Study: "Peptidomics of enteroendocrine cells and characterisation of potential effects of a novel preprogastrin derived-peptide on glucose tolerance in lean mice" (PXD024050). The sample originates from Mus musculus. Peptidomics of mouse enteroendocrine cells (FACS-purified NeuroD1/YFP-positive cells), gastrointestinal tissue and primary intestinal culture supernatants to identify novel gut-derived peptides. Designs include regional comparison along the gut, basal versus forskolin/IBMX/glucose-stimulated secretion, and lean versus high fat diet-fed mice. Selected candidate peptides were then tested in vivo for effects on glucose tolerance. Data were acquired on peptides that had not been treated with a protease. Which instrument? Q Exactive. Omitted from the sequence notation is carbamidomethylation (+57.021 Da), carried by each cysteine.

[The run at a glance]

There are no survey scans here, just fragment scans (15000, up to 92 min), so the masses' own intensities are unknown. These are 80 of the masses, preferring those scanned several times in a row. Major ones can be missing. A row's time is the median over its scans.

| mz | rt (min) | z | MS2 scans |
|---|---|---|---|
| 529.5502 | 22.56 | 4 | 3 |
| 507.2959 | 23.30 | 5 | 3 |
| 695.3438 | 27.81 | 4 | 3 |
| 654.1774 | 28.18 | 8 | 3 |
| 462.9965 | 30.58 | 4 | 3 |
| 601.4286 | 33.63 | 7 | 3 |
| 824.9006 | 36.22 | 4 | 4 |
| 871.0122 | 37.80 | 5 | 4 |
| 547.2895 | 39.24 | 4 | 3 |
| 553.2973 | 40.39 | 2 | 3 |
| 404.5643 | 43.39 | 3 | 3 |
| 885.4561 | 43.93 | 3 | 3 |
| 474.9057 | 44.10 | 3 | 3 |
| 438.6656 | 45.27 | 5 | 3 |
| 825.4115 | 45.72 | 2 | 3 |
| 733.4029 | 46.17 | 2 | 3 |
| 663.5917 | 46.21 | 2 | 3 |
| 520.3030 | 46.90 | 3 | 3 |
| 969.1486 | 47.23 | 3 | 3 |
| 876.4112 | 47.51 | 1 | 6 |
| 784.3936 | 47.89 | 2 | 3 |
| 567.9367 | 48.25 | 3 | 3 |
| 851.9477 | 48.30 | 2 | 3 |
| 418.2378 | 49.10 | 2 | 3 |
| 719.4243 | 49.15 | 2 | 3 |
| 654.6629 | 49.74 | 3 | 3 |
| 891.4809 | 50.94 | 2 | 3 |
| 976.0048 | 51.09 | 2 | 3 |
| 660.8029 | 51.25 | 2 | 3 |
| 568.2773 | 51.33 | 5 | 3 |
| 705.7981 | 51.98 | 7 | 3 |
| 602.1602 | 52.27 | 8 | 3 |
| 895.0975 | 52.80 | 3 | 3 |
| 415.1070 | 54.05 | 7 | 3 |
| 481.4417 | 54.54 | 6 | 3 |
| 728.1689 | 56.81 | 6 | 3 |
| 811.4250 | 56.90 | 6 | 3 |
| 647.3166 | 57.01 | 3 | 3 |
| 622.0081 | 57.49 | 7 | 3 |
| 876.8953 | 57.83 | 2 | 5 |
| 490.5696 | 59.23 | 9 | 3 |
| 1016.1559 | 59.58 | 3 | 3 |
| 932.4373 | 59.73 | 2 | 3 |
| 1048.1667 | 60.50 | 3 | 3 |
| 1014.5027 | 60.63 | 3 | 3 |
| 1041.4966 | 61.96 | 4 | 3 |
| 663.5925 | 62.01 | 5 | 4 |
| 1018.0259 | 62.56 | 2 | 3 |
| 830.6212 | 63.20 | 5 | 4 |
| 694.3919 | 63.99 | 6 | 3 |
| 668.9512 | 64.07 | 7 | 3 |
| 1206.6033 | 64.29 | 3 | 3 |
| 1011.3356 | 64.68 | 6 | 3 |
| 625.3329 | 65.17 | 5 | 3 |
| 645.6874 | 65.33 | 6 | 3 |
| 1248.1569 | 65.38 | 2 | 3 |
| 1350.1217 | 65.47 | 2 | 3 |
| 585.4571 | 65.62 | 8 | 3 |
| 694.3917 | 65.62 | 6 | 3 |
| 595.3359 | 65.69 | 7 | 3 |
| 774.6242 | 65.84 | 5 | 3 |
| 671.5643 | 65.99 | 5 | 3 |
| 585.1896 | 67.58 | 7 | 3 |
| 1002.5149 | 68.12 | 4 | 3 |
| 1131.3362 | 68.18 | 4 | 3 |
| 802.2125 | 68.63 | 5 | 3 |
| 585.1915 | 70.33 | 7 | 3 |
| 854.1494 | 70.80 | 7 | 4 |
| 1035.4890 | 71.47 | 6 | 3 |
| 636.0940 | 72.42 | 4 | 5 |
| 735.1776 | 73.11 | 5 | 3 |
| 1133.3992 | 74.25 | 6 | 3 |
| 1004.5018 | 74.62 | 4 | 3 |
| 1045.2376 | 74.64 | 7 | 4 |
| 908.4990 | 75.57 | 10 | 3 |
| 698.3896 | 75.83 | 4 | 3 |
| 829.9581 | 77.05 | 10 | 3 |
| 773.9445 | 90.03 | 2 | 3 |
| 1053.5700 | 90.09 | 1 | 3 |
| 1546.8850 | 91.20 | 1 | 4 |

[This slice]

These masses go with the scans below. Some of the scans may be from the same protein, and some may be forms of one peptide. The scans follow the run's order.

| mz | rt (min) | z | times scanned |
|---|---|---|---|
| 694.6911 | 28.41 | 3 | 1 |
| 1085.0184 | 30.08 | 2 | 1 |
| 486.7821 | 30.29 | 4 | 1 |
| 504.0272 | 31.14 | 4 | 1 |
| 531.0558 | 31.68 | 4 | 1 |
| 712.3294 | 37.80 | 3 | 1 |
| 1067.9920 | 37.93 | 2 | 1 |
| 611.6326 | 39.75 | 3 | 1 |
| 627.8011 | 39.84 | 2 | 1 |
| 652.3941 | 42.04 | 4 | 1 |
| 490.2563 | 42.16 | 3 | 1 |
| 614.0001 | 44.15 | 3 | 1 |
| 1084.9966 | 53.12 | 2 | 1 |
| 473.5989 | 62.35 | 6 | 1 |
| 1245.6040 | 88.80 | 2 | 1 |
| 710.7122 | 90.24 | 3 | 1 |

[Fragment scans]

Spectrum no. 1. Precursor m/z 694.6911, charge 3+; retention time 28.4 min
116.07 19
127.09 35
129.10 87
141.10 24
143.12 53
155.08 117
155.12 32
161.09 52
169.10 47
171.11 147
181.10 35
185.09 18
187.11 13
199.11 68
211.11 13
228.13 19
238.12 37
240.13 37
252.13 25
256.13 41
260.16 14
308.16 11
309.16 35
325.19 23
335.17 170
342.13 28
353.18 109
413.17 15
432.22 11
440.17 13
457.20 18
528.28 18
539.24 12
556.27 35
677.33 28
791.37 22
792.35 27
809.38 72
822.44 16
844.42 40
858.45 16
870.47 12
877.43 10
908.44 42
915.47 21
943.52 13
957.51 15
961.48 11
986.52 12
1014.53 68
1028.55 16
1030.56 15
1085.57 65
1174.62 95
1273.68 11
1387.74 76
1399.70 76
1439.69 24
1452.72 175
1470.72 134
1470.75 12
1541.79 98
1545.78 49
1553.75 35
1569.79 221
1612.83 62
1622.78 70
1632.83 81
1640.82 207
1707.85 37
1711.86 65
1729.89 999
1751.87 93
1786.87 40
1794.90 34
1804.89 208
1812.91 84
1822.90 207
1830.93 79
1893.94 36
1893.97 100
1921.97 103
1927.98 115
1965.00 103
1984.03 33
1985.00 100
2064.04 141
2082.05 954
Peak identities: y2 +AA 161.09 | y3 +V 260.16 | y11 1030.56 | y13 +GS 1174.62 | y14 +V 1273.68 | y15 +N 1387.74 | y18 +SGT 1632.83 | y19 +P 1729.89 | y20 +T 1830.93 | y21 +P 1927.98 | y22 +G 1985.00 | b2 +PG 155.08 | b3 +P 252.13 | b4 +T 353.18 | b9 809.38 | b10 +V 908.44 | b16 1439.69 | b19 +PSK 1751.87 | b20 +A 1822.90 | b21 +V 1921.97 | y19-H2O 1711.86 | y20-H2O 1812.91 | b4-H2O 335.17 | b5-H2O 432.22 | b8-H2O 677.33 | b9-H2O 791.37 | b9-NH3 792.35 | b20-H2O 1804.89 | a2 127.09 | a4 325.19 | a20 1794.90 | a21 1893.97 | parent 2082.05 | int AV-CO 143.12 | int AV 171.11 | int PT-H2O 181.10 | int PS 185.09 | int PT 199.11 | int GPT-H2O 238.12 | int GPT 256.13 | int PSGTN 457.20 | int PSGTNV 556.27
Proposed peptide: PGPTPSGTNVGSSGRSPSKAVAA [99%]
From: Protein transport protein Sec61 subunit beta (Sec61b, Q9CQS8)

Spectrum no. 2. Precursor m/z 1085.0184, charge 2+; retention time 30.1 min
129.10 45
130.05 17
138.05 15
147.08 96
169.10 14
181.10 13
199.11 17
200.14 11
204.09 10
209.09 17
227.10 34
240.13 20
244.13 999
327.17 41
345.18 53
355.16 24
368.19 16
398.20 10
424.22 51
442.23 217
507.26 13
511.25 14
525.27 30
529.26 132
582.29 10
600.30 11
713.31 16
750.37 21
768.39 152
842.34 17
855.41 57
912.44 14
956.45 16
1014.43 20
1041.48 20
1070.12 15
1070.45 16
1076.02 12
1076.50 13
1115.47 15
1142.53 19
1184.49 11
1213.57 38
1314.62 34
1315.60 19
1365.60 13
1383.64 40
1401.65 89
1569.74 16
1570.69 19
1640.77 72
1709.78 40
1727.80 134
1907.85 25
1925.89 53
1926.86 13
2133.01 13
Peak identities: y1 +Q 147.08 | y2 +P 244.13 | y3 +T 345.18 | y4 +P 442.23 | y5 +S 529.26 | y6 +A 600.30 | y8 +PA 768.39 | y9 +S 855.41 | b2 +AK 200.14 | b9 912.44 | b10 +E 1041.48 | b11 +T 1142.53 | b12 +A 1213.57 | b13 +T 1314.62 | b14 +S 1401.65 | b16 +PA 1569.74 | b17 +A 1640.77 | b18 +S 1727.80 | b20 +PT 1925.89 | y1-NH3 130.05 | y2-NH3 227.10 | y3-H2O 327.17 | y4-H2O 424.22 | y5-H2O 511.25 | y6-H2O 582.29 | y8-H2O 750.37 | b14-H2O 1383.64 | b18-H2O 1709.78 | parent-H2O 2+ 1076.02 | parent-NH3 2+ 1076.50 | int PA 169.10 | int PT-H2O 181.10 | int PT 199.11 | int PAA 240.13 | int PAAQ 368.19 | int PAASPT 525.27
Proposed peptide: AKPAAQSEEETATSPAASPTPQ [99%]
From: Eukaryotic translation initiation factor 3 subunit B (Eif3b, Q8JZQ9)

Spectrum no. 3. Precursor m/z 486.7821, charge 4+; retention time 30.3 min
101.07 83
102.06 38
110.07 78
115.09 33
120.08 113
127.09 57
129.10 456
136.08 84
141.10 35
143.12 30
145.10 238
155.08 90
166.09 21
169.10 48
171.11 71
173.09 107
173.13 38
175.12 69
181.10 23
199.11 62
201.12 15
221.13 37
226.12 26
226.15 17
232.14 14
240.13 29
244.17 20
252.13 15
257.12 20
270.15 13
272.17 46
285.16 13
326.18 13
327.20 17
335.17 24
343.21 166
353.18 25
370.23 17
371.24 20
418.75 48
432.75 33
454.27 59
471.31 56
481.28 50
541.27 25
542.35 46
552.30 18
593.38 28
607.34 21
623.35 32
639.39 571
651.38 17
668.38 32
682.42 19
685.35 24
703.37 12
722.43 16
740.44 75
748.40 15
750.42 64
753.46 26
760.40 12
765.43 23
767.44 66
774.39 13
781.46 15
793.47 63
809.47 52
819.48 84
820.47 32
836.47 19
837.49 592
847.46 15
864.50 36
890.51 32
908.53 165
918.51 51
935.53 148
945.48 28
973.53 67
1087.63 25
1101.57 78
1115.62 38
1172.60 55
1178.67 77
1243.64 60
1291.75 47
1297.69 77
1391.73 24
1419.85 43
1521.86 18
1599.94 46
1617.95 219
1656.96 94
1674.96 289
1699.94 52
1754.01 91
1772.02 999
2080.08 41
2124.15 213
Peak identities: y1 +R 175.12 | y3 +PA 343.21 | y4 +K 471.31 | y5 +A 542.35 | y6 +P 639.39 | y7 +T 740.44 | y8 +P 837.49 | y9 +A 908.53 | y12 +GNV 1178.67 | y13 +L 1291.75 | y14 +K 1419.85 | y16 +PT 1617.95 | y17 +G 1674.96 | y18 +P 1772.02 | b2 +TA 173.09 | b3 +P 270.15 | y3-NH3 326.18 | y7-H2O 722.43 | y8-H2O 819.48 | y8-NH3 820.47 | y9-H2O 890.51 | y16-H2O 1599.94 | y17-H2O 1656.96 | y18-H2O 1754.01 | b2-H2O 155.08 | b3-H2O 252.13 | a2 145.10 | int AP-CO 141.10 | int LG-CO 143.12 | int AP 169.10 | int LG 171.11 | int PT-H2O 181.10 | int PT 199.11 | int APG 226.12 | int KP 226.15 | int LGN 285.16 | int PTK 327.20 | int PGPT 353.18 | int PGPTK 481.28
Proposed peptide: TAPGPTKLGNVAPTPAKPAR [99%]
From: Treacle protein (Tcof1, O08784)

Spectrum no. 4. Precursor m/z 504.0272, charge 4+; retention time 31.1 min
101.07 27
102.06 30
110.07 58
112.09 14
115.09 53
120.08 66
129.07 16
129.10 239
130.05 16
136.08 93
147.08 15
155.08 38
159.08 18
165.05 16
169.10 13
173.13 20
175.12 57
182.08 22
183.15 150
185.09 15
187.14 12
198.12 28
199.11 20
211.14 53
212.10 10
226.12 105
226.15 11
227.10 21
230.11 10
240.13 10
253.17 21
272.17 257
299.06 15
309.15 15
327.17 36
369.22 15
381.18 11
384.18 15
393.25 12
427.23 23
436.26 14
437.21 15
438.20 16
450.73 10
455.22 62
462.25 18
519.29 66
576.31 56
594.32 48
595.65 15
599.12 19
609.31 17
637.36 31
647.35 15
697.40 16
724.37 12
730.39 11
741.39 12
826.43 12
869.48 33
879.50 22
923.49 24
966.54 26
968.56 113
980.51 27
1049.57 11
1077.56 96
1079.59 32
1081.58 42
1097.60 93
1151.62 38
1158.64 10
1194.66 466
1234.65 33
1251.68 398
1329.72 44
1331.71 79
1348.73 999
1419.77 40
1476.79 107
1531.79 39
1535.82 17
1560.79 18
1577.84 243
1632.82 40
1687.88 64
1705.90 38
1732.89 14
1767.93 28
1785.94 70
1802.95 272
Peak identities: y1 +R 175.12 | y2 +P 272.17 | y6 741.39 | y8 +VK 968.56 | y9 +E 1097.60 | y10 +P 1194.66 | y11 +G 1251.68 | y12 +P 1348.73 | y13 +A 1419.77 | y14 +G 1476.79 | y15 +T 1577.84 | y16 +Q 1705.90 | y16 4+ 427.23 | y17 +P 1802.95 | b2 +PL 211.14 | b4 +PQ 436.26 | b6 +TG 594.32 | y6-NH3 724.37 | y9-H2O 1079.59 | y11-NH3 1234.65 | y12-NH3 1331.71 | y14-NH3 2+ 730.39 | y16-H2O 1687.88 | b5-H2O 519.29 | b6-H2O 576.31 | b7-H2O 647.35 | a2 183.15 | int GA 129.07 | int PG 155.08 | int TG 159.08 | int AP 169.10 | int SP 185.09 | int PQ-CO 198.12 | int PE-CO 199.11 | int QT-H2O 212.10 | int PQ 226.12 | int PE 227.10 | int QT 230.11 | int PQT-H2O 309.15 | int PQT 327.17 | int PGPE 381.18 | int PQTGA 455.22 | Imm-Q 101.07 | Imm-E 102.06 | Imm-R-NH3 112.09
Proposed peptide: PLPQTGAPGPEVKSPREPR [99%]
From: Exocyst complex component 3-like protein 4 (Exoc3l4, Q6DIA2)

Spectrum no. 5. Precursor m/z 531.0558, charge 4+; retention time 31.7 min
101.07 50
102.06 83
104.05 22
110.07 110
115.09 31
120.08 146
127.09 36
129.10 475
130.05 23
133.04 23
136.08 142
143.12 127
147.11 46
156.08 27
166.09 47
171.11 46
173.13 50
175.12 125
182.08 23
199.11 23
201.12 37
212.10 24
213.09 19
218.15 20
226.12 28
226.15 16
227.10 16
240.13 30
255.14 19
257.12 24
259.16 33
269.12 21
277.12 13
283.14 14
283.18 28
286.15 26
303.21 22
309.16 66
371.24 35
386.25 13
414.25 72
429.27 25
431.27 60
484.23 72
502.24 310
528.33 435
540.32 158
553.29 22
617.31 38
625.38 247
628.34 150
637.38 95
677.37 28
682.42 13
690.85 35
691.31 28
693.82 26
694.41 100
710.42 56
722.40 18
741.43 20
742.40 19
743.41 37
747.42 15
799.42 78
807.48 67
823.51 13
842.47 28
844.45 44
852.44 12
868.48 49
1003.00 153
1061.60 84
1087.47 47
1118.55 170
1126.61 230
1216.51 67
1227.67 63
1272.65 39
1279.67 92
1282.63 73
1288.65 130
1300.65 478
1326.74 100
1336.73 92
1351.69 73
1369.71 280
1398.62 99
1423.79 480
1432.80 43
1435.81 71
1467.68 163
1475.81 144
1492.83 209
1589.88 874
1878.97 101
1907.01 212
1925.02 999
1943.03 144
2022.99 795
Peak identities: y1 +K 147.11 | y2 +A 218.15 | y8 743.41 | y9 +T 844.45 | y12 +PGK 1126.61 | y13 +T 1227.67 | b2 +GI 171.11 | b8 710.42 | b9 +L 823.51 | b16 1435.81 | y1-H2O 129.10 | y2-NH3 201.12 | b3-H2O 240.13 | a2 143.12 | a8 682.42 | Imm-Q 101.07
Proposed peptide: GISGKGPILATPGKTGPAATQAK [90%]
From: Treacle protein (Tcof1, O08784)

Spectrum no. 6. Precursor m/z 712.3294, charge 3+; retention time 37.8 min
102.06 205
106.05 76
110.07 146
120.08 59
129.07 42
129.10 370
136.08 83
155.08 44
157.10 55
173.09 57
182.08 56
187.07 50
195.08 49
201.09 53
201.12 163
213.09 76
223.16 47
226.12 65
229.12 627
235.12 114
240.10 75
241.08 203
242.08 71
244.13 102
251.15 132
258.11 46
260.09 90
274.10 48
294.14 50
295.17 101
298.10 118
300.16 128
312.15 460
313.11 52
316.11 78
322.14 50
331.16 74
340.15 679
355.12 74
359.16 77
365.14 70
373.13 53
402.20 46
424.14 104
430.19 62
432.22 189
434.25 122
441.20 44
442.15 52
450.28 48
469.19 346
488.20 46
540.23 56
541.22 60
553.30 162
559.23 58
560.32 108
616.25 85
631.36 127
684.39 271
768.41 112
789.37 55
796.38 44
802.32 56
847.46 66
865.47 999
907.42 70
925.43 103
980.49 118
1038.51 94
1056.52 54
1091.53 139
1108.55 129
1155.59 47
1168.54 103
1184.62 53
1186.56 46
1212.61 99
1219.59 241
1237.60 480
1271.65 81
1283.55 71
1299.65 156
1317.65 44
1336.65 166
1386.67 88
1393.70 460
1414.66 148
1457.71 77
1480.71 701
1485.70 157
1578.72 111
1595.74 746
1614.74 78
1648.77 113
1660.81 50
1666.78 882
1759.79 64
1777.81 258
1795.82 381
Peak identities: y1 +Y 182.08 | y2 +L 295.17 | y3 +H 432.22 | y4 +K 560.32 | y5 +A 631.36 | y6 +H 768.41 | y7 +P 865.47 | y8 +D 980.49 | y9 +Q 1108.55 | y10 +E 1237.60 | y13 +SGV 1480.71 | y14 +D 1595.74 | y15 +A 1666.78 | y16 +E 1795.82 | b2 +[-17.0265]-QE 241.08 | b3 +V 340.15 | b4 +E 469.19 | b5 +A 540.23 | y9-NH3 1091.53 | y10-H2O 1219.59 | y14-NH3 1578.72 | y14-H2O 2+ 789.37 | y15-H2O 1648.77 | y16-H2O 1777.81 | b3-H2O 322.14 | a2 213.09 | a3 312.15 | a4 441.20 | int GV-CO 129.10 | int GV 157.10 | int EA-CO 173.09 | int AD 187.07 | int EA 201.09 | int EV-CO 201.12 | int HL-CO 223.16 | int SGV-H2O 226.12 | int EV 229.12 | int PH 235.12 | int EQ-H2O 240.10 | int DSG-H2O 242.08 | int SGV 244.13 | int HL 251.15 | int EQ 258.11 | int DSG 260.09 | int ADS 274.10 | int EAD-H2O 298.10 | int VEA 300.16 | int EAD 316.11 | int EQD-H2O 355.12 | int DSGV 359.16 | int EQD 373.13 | int PHAK 434.25 | int AKHL 450.28 | int PHAKHL 684.39 | Imm-E 102.06 | Imm-H 110.07 | Imm-Y 136.08
Proposed peptide: [-17.0265]-QEVEADSGVEQDPHAKHLY [99%]
From: Thioredoxin domain-containing protein 5 (Txndc5, Q91W90)

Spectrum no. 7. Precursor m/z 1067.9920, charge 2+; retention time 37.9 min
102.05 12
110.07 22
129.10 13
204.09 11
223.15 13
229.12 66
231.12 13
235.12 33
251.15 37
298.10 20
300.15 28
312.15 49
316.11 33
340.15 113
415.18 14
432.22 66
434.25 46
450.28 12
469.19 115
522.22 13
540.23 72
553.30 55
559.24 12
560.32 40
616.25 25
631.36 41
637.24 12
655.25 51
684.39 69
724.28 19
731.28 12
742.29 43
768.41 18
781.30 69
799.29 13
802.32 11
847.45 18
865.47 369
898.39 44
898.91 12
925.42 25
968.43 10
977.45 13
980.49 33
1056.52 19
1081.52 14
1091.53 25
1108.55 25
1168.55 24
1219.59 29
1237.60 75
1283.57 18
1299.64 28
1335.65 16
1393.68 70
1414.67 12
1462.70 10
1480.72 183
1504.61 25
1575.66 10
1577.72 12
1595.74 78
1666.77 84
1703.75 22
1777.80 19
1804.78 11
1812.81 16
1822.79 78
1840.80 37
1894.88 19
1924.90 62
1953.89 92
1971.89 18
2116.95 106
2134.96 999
The same neutral mass as scan 6, in a different charge state and at about the same time. The peaks in common include that scan's y6, y7, y8, y9, y10, y13, y14 and y15.
Peak identities: y3 +HLY 432.22 | y4 +K 560.32 | y5 +A 631.36 | y6 +H 768.41 | y7 +P 865.47 | y8 +D 980.49 | y9 +Q 1108.55 | y10 +E 1237.60 | y12 +GV 1393.68 | y13 +S 1480.72 | y14 +D 1595.74 | y15 +A 1666.77 | y17 +VE 1894.88 | b3 +[-17.0265]-QEV 340.15 | b4 +E 469.19 | b5 +A 540.23 | b6 +D 655.25 | b7 +S 742.29 | b14 1504.61 | b15 +A 1575.66 | b16 +K 1703.75 | b17 +H 1840.80 | b18 +L 1953.89 | b18 2+ 977.45 | y9-NH3 1091.53 | y10-H2O 1219.59 | y13-H2O 1462.70 | y14-H2O 1577.72 | y16-H2O 1777.80 | b5-H2O 522.22 | b6-H2O 637.24 | b7-H2O 724.28 | b8-H2O 781.30 | b17-H2O 1822.79 | a3 312.15 | a17 1812.81 | parent 2134.96 | int HL-CO 223.15 | int EV 229.12 | int PH 235.12 | int HL 251.15 | int EAD-H2O 298.10 | int VEA 300.15 | int EAD 316.11 | int VEAD 415.18 | int PHAK 434.25 | int AKHL 450.28 | int PHAKHL 684.39 | Imm-E 102.05 | Imm-H 110.07
Proposed peptide: [-17.0265]-QEVEADSGVEQDPHAKHLY [99%]
From: Thioredoxin domain-containing protein 5 (Txndc5, Q91W90)

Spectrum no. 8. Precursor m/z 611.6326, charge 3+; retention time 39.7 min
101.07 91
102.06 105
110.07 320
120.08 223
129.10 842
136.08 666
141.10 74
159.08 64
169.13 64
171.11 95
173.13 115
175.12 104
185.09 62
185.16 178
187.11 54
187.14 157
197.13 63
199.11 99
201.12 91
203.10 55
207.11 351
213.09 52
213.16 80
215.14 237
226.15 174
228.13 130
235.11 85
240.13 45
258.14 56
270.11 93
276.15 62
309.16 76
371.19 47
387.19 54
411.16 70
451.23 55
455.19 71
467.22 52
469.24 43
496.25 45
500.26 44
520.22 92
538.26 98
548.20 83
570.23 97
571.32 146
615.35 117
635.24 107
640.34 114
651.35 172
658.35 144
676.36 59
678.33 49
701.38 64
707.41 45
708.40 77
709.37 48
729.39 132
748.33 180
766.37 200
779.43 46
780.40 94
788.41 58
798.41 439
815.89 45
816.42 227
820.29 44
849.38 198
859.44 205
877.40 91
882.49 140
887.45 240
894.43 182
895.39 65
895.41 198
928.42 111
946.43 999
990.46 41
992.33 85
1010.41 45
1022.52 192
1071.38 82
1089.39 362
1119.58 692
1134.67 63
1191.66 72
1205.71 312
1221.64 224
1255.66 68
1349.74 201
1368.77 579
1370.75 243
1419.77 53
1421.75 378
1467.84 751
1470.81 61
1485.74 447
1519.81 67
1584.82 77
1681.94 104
Peak identities: y2 +EK 276.15 | y3 2+ +E 203.10 | y4 +D 520.22 | y5 +D 635.24 | y6 +L 748.33 | y7 +T 849.38 | y8 +P 946.43 | b5 571.32 | b6 +S 658.35 | b7 +A 729.39 | b8 +S 816.42 | b9 +A 887.45 | y1-H2O 129.10 | y2-H2O 258.14 | y3-H2O 387.19 | y8-H2O 928.42 | b6-H2O 640.34 | b8-H2O 798.41 | Imm-E 102.06
Proposed peptide: DRVSLSASAPTLDDEEK [99%]
From: Marginal zone B- and B1-cell-specific protein (Mzb1, Q9D8I1)

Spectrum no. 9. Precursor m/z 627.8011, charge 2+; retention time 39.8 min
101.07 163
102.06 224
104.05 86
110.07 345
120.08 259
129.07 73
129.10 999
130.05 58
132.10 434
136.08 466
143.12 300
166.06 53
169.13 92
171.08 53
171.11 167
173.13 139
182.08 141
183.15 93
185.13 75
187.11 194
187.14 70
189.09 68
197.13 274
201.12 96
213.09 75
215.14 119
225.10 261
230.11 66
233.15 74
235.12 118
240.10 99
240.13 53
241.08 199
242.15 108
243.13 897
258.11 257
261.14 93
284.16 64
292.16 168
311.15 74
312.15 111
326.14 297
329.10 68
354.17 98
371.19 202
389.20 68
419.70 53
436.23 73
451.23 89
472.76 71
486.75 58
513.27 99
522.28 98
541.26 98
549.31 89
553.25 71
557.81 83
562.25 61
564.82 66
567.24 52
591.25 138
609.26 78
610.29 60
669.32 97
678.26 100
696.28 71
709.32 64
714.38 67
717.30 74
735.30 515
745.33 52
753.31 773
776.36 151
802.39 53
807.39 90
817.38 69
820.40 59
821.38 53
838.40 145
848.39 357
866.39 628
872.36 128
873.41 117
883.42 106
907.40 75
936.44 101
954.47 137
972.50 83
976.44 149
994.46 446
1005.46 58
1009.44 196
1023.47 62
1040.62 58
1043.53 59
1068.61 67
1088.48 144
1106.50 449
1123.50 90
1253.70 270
Peak identities: y1 +L 132.10 | y2 +E 261.14 | y3 +Q 389.20 | b2 +SH 225.10 | b3 +T 326.14 | b6 +PDA 609.26 | b8 +SG 753.31 | b9 +L 866.39 | b10 +Q 994.46 | b11 +E 1123.50 | b11 2+ 562.25 | y2-H2O 243.13 | y3-H2O 371.19 | b6-H2O 591.25 | b8-H2O 735.30 | b9-H2O 848.39 | b10-H2O 976.44 | b11-H2O 2+ 553.25 | a9 838.40 | int PDASGL 541.26 | Imm-E 102.06 | Imm-H 110.07
Proposed peptide: SHTPDASGLQEL [99%]
From: Marginal zone B- and B1-cell-specific protein (Mzb1, Q9D8I1)

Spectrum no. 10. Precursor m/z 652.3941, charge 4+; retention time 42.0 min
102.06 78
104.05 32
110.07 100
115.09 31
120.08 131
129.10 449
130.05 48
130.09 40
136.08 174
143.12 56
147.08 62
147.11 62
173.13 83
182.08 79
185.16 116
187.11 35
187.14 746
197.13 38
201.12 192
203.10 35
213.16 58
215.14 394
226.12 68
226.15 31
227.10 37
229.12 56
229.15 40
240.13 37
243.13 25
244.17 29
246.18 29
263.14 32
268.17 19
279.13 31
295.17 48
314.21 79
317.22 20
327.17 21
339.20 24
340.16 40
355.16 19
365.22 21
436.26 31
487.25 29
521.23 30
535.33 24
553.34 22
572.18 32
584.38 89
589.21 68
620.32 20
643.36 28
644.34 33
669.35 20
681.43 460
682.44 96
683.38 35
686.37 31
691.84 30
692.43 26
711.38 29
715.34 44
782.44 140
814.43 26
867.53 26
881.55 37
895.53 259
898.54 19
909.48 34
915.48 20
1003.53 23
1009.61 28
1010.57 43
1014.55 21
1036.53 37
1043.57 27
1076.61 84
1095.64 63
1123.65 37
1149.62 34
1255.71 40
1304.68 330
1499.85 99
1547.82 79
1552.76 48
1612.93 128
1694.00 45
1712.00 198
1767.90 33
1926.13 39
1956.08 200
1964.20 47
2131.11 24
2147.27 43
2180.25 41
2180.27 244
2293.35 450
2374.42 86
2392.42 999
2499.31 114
Peak identities: y1 +K 147.11 | y2 +V 246.18 | y3 +A 317.22 | y5 2+ +GL 244.17 | y6 +P 584.38 | y7 +P 681.43 | y9 +SL 881.55 | y10 +Q 1009.61 | y18 1964.20 | y20 +TD 2180.27 | y21 +I 2293.35 | y22 +V 2392.42 | b2 +TL 215.14 | b3 +V 314.21 | b6 +ITD 643.36 | b17 1926.13 | y1-H2O 129.10 | y1-NH3 130.09 | y2-NH3 229.15 | y22-H2O 2374.42 | b2-H2O 197.13 | a2 187.14 | int SL-CO 173.13 | int LV-CO 185.16 | int SL 201.12 | int LV 213.16 | int PGL 268.17 | int PGLA 339.20 | int LPPG 365.22 | int PPGLA 436.26 | Imm-E 102.06
Proposed peptide: TLVITDKEKAEKLKQSLPPGLAVK [99%]
From: Large ribosomal subunit protein eL38 (Rpl38, Q9JJI8)

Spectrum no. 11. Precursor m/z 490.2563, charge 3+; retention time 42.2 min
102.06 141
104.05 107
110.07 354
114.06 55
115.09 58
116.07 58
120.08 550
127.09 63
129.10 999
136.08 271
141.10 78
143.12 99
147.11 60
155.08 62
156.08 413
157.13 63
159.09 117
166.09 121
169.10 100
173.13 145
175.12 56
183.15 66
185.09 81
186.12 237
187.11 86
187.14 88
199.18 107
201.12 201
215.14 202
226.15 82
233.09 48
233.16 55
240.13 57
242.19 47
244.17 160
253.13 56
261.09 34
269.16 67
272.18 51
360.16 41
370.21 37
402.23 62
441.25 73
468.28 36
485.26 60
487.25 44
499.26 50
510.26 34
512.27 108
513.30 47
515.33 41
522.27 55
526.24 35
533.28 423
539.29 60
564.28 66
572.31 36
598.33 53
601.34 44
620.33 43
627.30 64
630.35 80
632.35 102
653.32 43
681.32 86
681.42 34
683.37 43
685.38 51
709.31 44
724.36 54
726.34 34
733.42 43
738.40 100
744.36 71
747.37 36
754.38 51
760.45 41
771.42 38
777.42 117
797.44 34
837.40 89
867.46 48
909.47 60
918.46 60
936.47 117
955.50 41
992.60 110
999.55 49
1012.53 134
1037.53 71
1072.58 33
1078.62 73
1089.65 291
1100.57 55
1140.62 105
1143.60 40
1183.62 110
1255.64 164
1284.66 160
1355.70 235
Peak identities: y1 +H 156.08 | y2 +L 269.16 | y3 +T 370.21 | y4 +A 441.25 | y5 +A 512.27 | y6 +D 627.30 | y11 1255.64 | b4 499.26 | b5 +V 598.33 | a2 186.12 | int PFD 360.16 | Imm-E 102.06 | Imm-H 110.07 | Imm-F 120.08
Proposed peptide: NVERVPFDAATLH [99%]
From: Gelsolin (Gsn, P13020)
Another precursor seems to contribute: VDLKGPEVDISAPK [z=3] - y1 147.11 | y2 244.17 | y4 402.23 | y6 630.35 | y10 1012.53 | y11 1140.62

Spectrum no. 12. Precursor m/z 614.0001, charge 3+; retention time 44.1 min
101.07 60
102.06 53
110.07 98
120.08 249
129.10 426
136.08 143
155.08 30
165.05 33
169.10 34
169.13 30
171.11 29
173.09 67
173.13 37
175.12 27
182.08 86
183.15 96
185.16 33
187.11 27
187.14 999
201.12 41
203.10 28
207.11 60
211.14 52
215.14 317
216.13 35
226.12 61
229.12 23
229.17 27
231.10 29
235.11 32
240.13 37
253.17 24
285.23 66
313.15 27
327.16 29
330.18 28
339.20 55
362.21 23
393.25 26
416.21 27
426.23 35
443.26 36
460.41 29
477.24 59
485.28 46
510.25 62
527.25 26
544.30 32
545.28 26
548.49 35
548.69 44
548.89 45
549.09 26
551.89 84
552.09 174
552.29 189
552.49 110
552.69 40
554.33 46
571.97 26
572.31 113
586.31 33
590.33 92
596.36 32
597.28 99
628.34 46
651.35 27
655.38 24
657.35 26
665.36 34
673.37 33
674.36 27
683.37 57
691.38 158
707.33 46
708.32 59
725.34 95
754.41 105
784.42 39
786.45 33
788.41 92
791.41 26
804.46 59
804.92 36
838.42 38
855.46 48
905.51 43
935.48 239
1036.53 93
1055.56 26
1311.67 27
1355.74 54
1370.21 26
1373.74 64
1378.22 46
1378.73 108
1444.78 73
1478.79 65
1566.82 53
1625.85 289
Peak identities: y1 +Y 182.08 | y4 +KEA 510.25 | y5 +S 597.28 | y6 +Q 725.34 | y7 +I 838.42 | y8 +P 935.48 | y9 +T 1036.53 | y13 1478.79 | y14 +F 1625.85 | b2 +TL 215.14 | b3 +F 362.21 | b6 +SNK 691.38 | b7 +I 804.46 | b8 +T 905.51 | y2-H2O 235.11 | y6-H2O 707.33 | y6-NH3 708.32 | y12-H2O 1373.74 | y14-NH3 2+ 804.92 | b6-H2O 673.37 | b7-H2O 786.45 | a2 187.14 | int PI-CO 183.15 | int PI 211.14 | int SK 216.13 | int SNK 330.18 | int PIQ 339.20 | int SKEA 416.21 | int PIQS 426.23 | int SNKI 443.26 | int FSNK 477.24 | int PIQSK 554.33 | int PIQSKE 683.37 | Imm-E 102.06 | Imm-F 120.08 | Imm-Y 136.08
Proposed peptide: TLFSNKITPIQSKEAY [99%]
From: Adenylate kinase 4, mitochondrial (Ak4, Q9WUR9)

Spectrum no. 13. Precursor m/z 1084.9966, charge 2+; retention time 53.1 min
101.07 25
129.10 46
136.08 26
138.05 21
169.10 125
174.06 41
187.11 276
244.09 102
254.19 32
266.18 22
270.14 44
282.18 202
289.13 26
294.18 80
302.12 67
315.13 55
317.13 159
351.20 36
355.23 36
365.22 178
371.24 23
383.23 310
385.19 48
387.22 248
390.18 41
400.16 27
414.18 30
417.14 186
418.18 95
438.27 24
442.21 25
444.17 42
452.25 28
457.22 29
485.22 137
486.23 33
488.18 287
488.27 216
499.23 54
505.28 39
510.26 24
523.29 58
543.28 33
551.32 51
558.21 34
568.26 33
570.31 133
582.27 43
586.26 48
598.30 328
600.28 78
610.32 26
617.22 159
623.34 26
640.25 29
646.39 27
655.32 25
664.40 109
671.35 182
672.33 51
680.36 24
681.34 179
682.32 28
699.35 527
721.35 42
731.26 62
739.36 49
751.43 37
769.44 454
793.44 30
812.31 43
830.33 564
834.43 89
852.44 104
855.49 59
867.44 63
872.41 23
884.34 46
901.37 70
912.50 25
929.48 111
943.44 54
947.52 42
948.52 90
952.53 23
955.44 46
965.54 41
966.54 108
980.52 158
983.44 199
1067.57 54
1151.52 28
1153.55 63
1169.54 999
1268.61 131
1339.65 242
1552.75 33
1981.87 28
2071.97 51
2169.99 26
Peak identities: y2 +PA 187.11 | y6 672.33 | y8 +AE 872.41 | y9 +A 943.44 | y11 +PE 1169.54 | y12 +V 1268.61 | y13 +A 1339.65 | y15 +NV 1552.75 | b1 +[+42.0106]-M 174.06 | b2 +Q 302.12 | b3 +D 417.14 | b4 +A 488.18 | b5 +E 617.22 | b6 +N 731.26 | b7 +V 830.33 | b8 +A 901.37 | y2-H2O 169.10 | y11-H2O 1151.52 | b8-NH3 884.34 | int QDA 315.13 | int QDAE 444.17 | Imm-Q 101.07
Proposed peptide: [+42.0106]-MQDAENVAVPEAAEERAEPA [99%]
From: Eukaryotic translation initiation factor 3 subunit B (Eif3b, Q8JZQ9)

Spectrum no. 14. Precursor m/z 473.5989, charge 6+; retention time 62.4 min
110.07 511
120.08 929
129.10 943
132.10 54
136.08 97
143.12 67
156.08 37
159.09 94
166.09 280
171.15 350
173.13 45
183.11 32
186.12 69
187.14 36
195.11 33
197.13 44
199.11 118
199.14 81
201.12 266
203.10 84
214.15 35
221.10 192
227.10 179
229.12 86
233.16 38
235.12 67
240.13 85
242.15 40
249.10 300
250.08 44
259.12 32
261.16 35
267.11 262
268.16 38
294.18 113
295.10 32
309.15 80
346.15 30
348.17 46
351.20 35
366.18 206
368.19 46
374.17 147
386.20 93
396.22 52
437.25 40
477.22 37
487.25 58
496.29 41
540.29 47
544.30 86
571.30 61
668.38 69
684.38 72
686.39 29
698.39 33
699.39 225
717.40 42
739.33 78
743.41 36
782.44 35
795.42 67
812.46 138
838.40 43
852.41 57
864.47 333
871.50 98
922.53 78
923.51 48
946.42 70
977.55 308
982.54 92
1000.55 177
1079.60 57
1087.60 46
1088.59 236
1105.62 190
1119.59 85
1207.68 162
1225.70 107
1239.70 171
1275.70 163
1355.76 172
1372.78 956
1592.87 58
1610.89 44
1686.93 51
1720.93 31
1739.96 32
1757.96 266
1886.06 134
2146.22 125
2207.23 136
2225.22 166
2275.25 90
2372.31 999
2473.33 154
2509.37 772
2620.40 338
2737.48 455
Peak identities: y1 +F 166.09 | y2 +K 294.18 | y6 864.47 | y7 +I 977.55 | y8 +Q 1105.62 | y10 +GL 1275.70 | y11 +P 1372.78 | y14 +GKE 1686.93 | y15 +A 1757.96 | y16 +K 1886.06 | y18 +FL 2146.22 | y19 +E 2275.25 | y20 +P 2372.31 | y21 +H 2509.37 | y23 +VE 2737.48 | b2 +VV 199.14 | b7 838.40 | b9 +LK 1079.60 | b9 2+ 540.29 | b12 2+ +AGK 668.38 | b21 2+ 1207.68 | y8-H2O 1087.60 | y8-NH3 1088.59 | y8-H2O 2+ 544.30 | y11-NH3 1355.76 | y15-H2O 1739.96 | y22-H2O 2620.40 | a2 171.15 | int GK 186.12 | int PE-CO 199.11 | int VE-CO 201.12 | int LQ-CO 214.15 | int PE 227.10 | int VE 229.12 | int FL-CO 233.16 | int HP 235.12 | int LQ 242.15 | int EH-H2O 249.10 | int FL 261.16 | int EH 267.11 | int PGL 268.16 | int VEH-H2O 348.17 | int VEH 366.18 | int PEF 374.17 | int AGKE 386.20 | int PGLQ 396.22 | int PEFL 487.25 | int WRVE 571.30 | int PEFLKA 686.39 | Imm-H 110.07 | Imm-F 120.08 | Imm-W 159.09
Proposed peptide: VVEHPEFLKAGKEPGLQIWRVEKF [99%]
From: Gelsolin (Gsn, P13020)

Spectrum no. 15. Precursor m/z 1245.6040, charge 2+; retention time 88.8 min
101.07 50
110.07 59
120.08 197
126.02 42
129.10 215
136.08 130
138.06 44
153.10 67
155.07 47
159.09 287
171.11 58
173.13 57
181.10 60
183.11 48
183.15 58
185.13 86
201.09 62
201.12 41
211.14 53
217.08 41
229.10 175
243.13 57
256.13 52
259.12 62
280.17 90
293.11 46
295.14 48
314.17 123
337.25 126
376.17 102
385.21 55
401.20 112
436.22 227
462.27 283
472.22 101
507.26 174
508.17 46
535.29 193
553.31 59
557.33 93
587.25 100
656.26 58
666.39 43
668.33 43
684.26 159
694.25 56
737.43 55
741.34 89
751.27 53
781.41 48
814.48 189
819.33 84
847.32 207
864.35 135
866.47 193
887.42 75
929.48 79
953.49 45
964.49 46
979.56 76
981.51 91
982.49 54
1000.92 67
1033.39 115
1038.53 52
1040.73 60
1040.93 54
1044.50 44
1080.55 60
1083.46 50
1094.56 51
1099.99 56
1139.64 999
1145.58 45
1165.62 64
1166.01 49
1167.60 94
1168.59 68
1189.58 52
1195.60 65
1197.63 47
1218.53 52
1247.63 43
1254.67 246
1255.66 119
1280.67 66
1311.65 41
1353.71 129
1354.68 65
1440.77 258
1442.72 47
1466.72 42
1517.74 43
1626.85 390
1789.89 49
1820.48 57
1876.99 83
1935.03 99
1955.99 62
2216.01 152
Peak identities: y8 814.48 | y11 +PLD 1139.64 | y12 +D 1254.67 | y14 +SV 1440.77 | y15 +W 1626.85 | b2 +LG 171.11 | b4 +WD 472.22 | b5 +D 587.25 | b7 +NY 864.35 | b18 2+ 1044.50 | y4-H2O 385.21 | b2-H2O 153.10 | b6-NH3 684.26 | b7-NH3 847.32 | b8-NH3 1033.39 | b10-H2O 1218.53 | int LAE 314.17 | int DDNY 508.17 | int PLDRA 553.31 | Imm-Y 136.08 | Imm-W 159.09
Proposed peptide: LGWDDNYWSVDPLDRALAELAA [90%]
From: Gelsolin (Gsn, P13020)

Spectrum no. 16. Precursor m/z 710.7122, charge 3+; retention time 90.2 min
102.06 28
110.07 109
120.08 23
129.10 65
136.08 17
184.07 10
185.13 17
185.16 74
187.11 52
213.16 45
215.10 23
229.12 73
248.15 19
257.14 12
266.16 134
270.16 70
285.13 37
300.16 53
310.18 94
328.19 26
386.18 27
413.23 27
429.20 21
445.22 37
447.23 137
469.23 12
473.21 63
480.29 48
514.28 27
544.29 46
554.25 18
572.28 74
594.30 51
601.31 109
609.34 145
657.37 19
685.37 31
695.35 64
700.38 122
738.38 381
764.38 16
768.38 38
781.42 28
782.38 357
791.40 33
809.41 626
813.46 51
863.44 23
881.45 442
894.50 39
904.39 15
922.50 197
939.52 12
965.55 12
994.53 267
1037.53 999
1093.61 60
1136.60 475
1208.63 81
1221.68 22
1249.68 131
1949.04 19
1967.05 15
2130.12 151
Peak identities: y2 +KY 310.18 | y3 +H 447.23 | y4 +F 594.30 | y5 +T 695.35 | y6 +S 782.38 | y7 +V 881.45 | y8 +I 994.53 | y9 +V 1093.61 | y10 +D 1208.63 | b2 +[+42.0106]-AR 270.16 | b4 +PL 480.29 | b5 +E 609.34 | b6 +E 738.38 | b7 +A 809.41 | b8 +L 922.50 | b9 +D 1037.53 | b10 +V 1136.60 | b11 +I 1249.68 | b17 1949.04 | y6-H2O 764.38 | y7-H2O 863.44 | b7-H2O 791.40 | a7 781.42 | a8 894.50 | a11 1221.68 | parent 2130.12 | int AL 185.13 | int VI-CO 185.16 | int VS 187.11 | int VI 213.16 | int DV 215.10 | int LD 229.12 | int FH-CO 257.14 | int HK 266.16 | int FH 285.13 | int ALD 300.16 | int LDV 328.19 | int TFH 386.18 | int FHK 413.23 | int EALD 429.20 | int PLEE 469.23 | int STFH 473.21 | int TFHK 514.28 | Imm-E 102.06 | Imm-H 110.07 | Imm-F 120.08 | Imm-Y 136.08
Proposed peptide: [+42.0106]-ARPLEEALDVIVSTFHKY [99%]
From: Protein S100-A4 (S100a4, P07091)

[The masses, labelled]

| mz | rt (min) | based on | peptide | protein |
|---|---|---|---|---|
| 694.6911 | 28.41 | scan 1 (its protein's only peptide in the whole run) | PGPTPSGTNVGSSGRSPSKAVAA | Sec61b (rests on one peptide) |
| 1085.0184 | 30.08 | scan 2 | AKPAAQSEEETATSPAASPTPQ | Eif3b |
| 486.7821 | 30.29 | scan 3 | TAPGPTKLGNVAPTPAKPAR | Tcof1 |
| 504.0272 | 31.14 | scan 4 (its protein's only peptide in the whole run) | PLPQTGAPGPEVKSPREPR | Exoc3l4 (rests on one peptide) |
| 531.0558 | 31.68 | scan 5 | GISGKGPILATPGKTGPAATQAK | Tcof1 |
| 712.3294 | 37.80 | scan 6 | [-17.0265]-QEVEADSGVEQDPHAKHLY | Txndc5 |
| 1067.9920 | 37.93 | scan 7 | [-17.0265]-QEVEADSGVEQDPHAKHLY | Txndc5 |
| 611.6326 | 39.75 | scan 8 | DRVSLSASAPTLDDEEK | Mzb1 |
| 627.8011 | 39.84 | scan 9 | SHTPDASGLQEL | Mzb1 |
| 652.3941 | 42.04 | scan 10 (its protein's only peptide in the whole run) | TLVITDKEKAEKLKQSLPPGLAVK | Rpl38 (rests on one peptide) |
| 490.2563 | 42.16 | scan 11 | NVERVPFDAATLH | Gsn |
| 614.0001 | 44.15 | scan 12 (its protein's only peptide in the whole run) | TLFSNKITPIQSKEAY | Ak4 (rests on one peptide) |
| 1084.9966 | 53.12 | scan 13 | [+42.0106]-MQDAENVAVPEAAEERAEPA | Eif3b |
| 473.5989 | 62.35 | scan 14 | VVEHPEFLKAGKEPGLQIWRVEKF | Gsn |
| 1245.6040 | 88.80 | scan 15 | LGWDDNYWSVDPLDRALAELAA | Gsn |
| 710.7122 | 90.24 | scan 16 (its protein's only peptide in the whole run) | [+42.0106]-ARPLEEALDVIVSTFHKY | S100a4 (rests on one peptide) |

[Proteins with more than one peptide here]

- Scans 2 and 13: 2 peptides of Eukaryotic translation initiation factor 3 subunit B (Eif3b, Q8JZQ9). These scans cover residues 1-20 and 62-83 of its 803 residues.
- Scans 3 and 5: 2 peptides of Treacle protein (Tcof1, O08784). These scans cover residues 235-254 and 314-336 of its 1320 residues.
- Scans 8 and 9: 2 peptides of Marginal zone B- and B1-cell-specific protein (Mzb1, Q9D8I1). These scans cover residues 22-38 and 70-81 of its 188 residues.
- Scans 11, 14 and 15: 3 peptides of Gelsolin (Gsn, P13020). These scans cover residues 51-74, 414-426 and 759-780 of its 780 residues.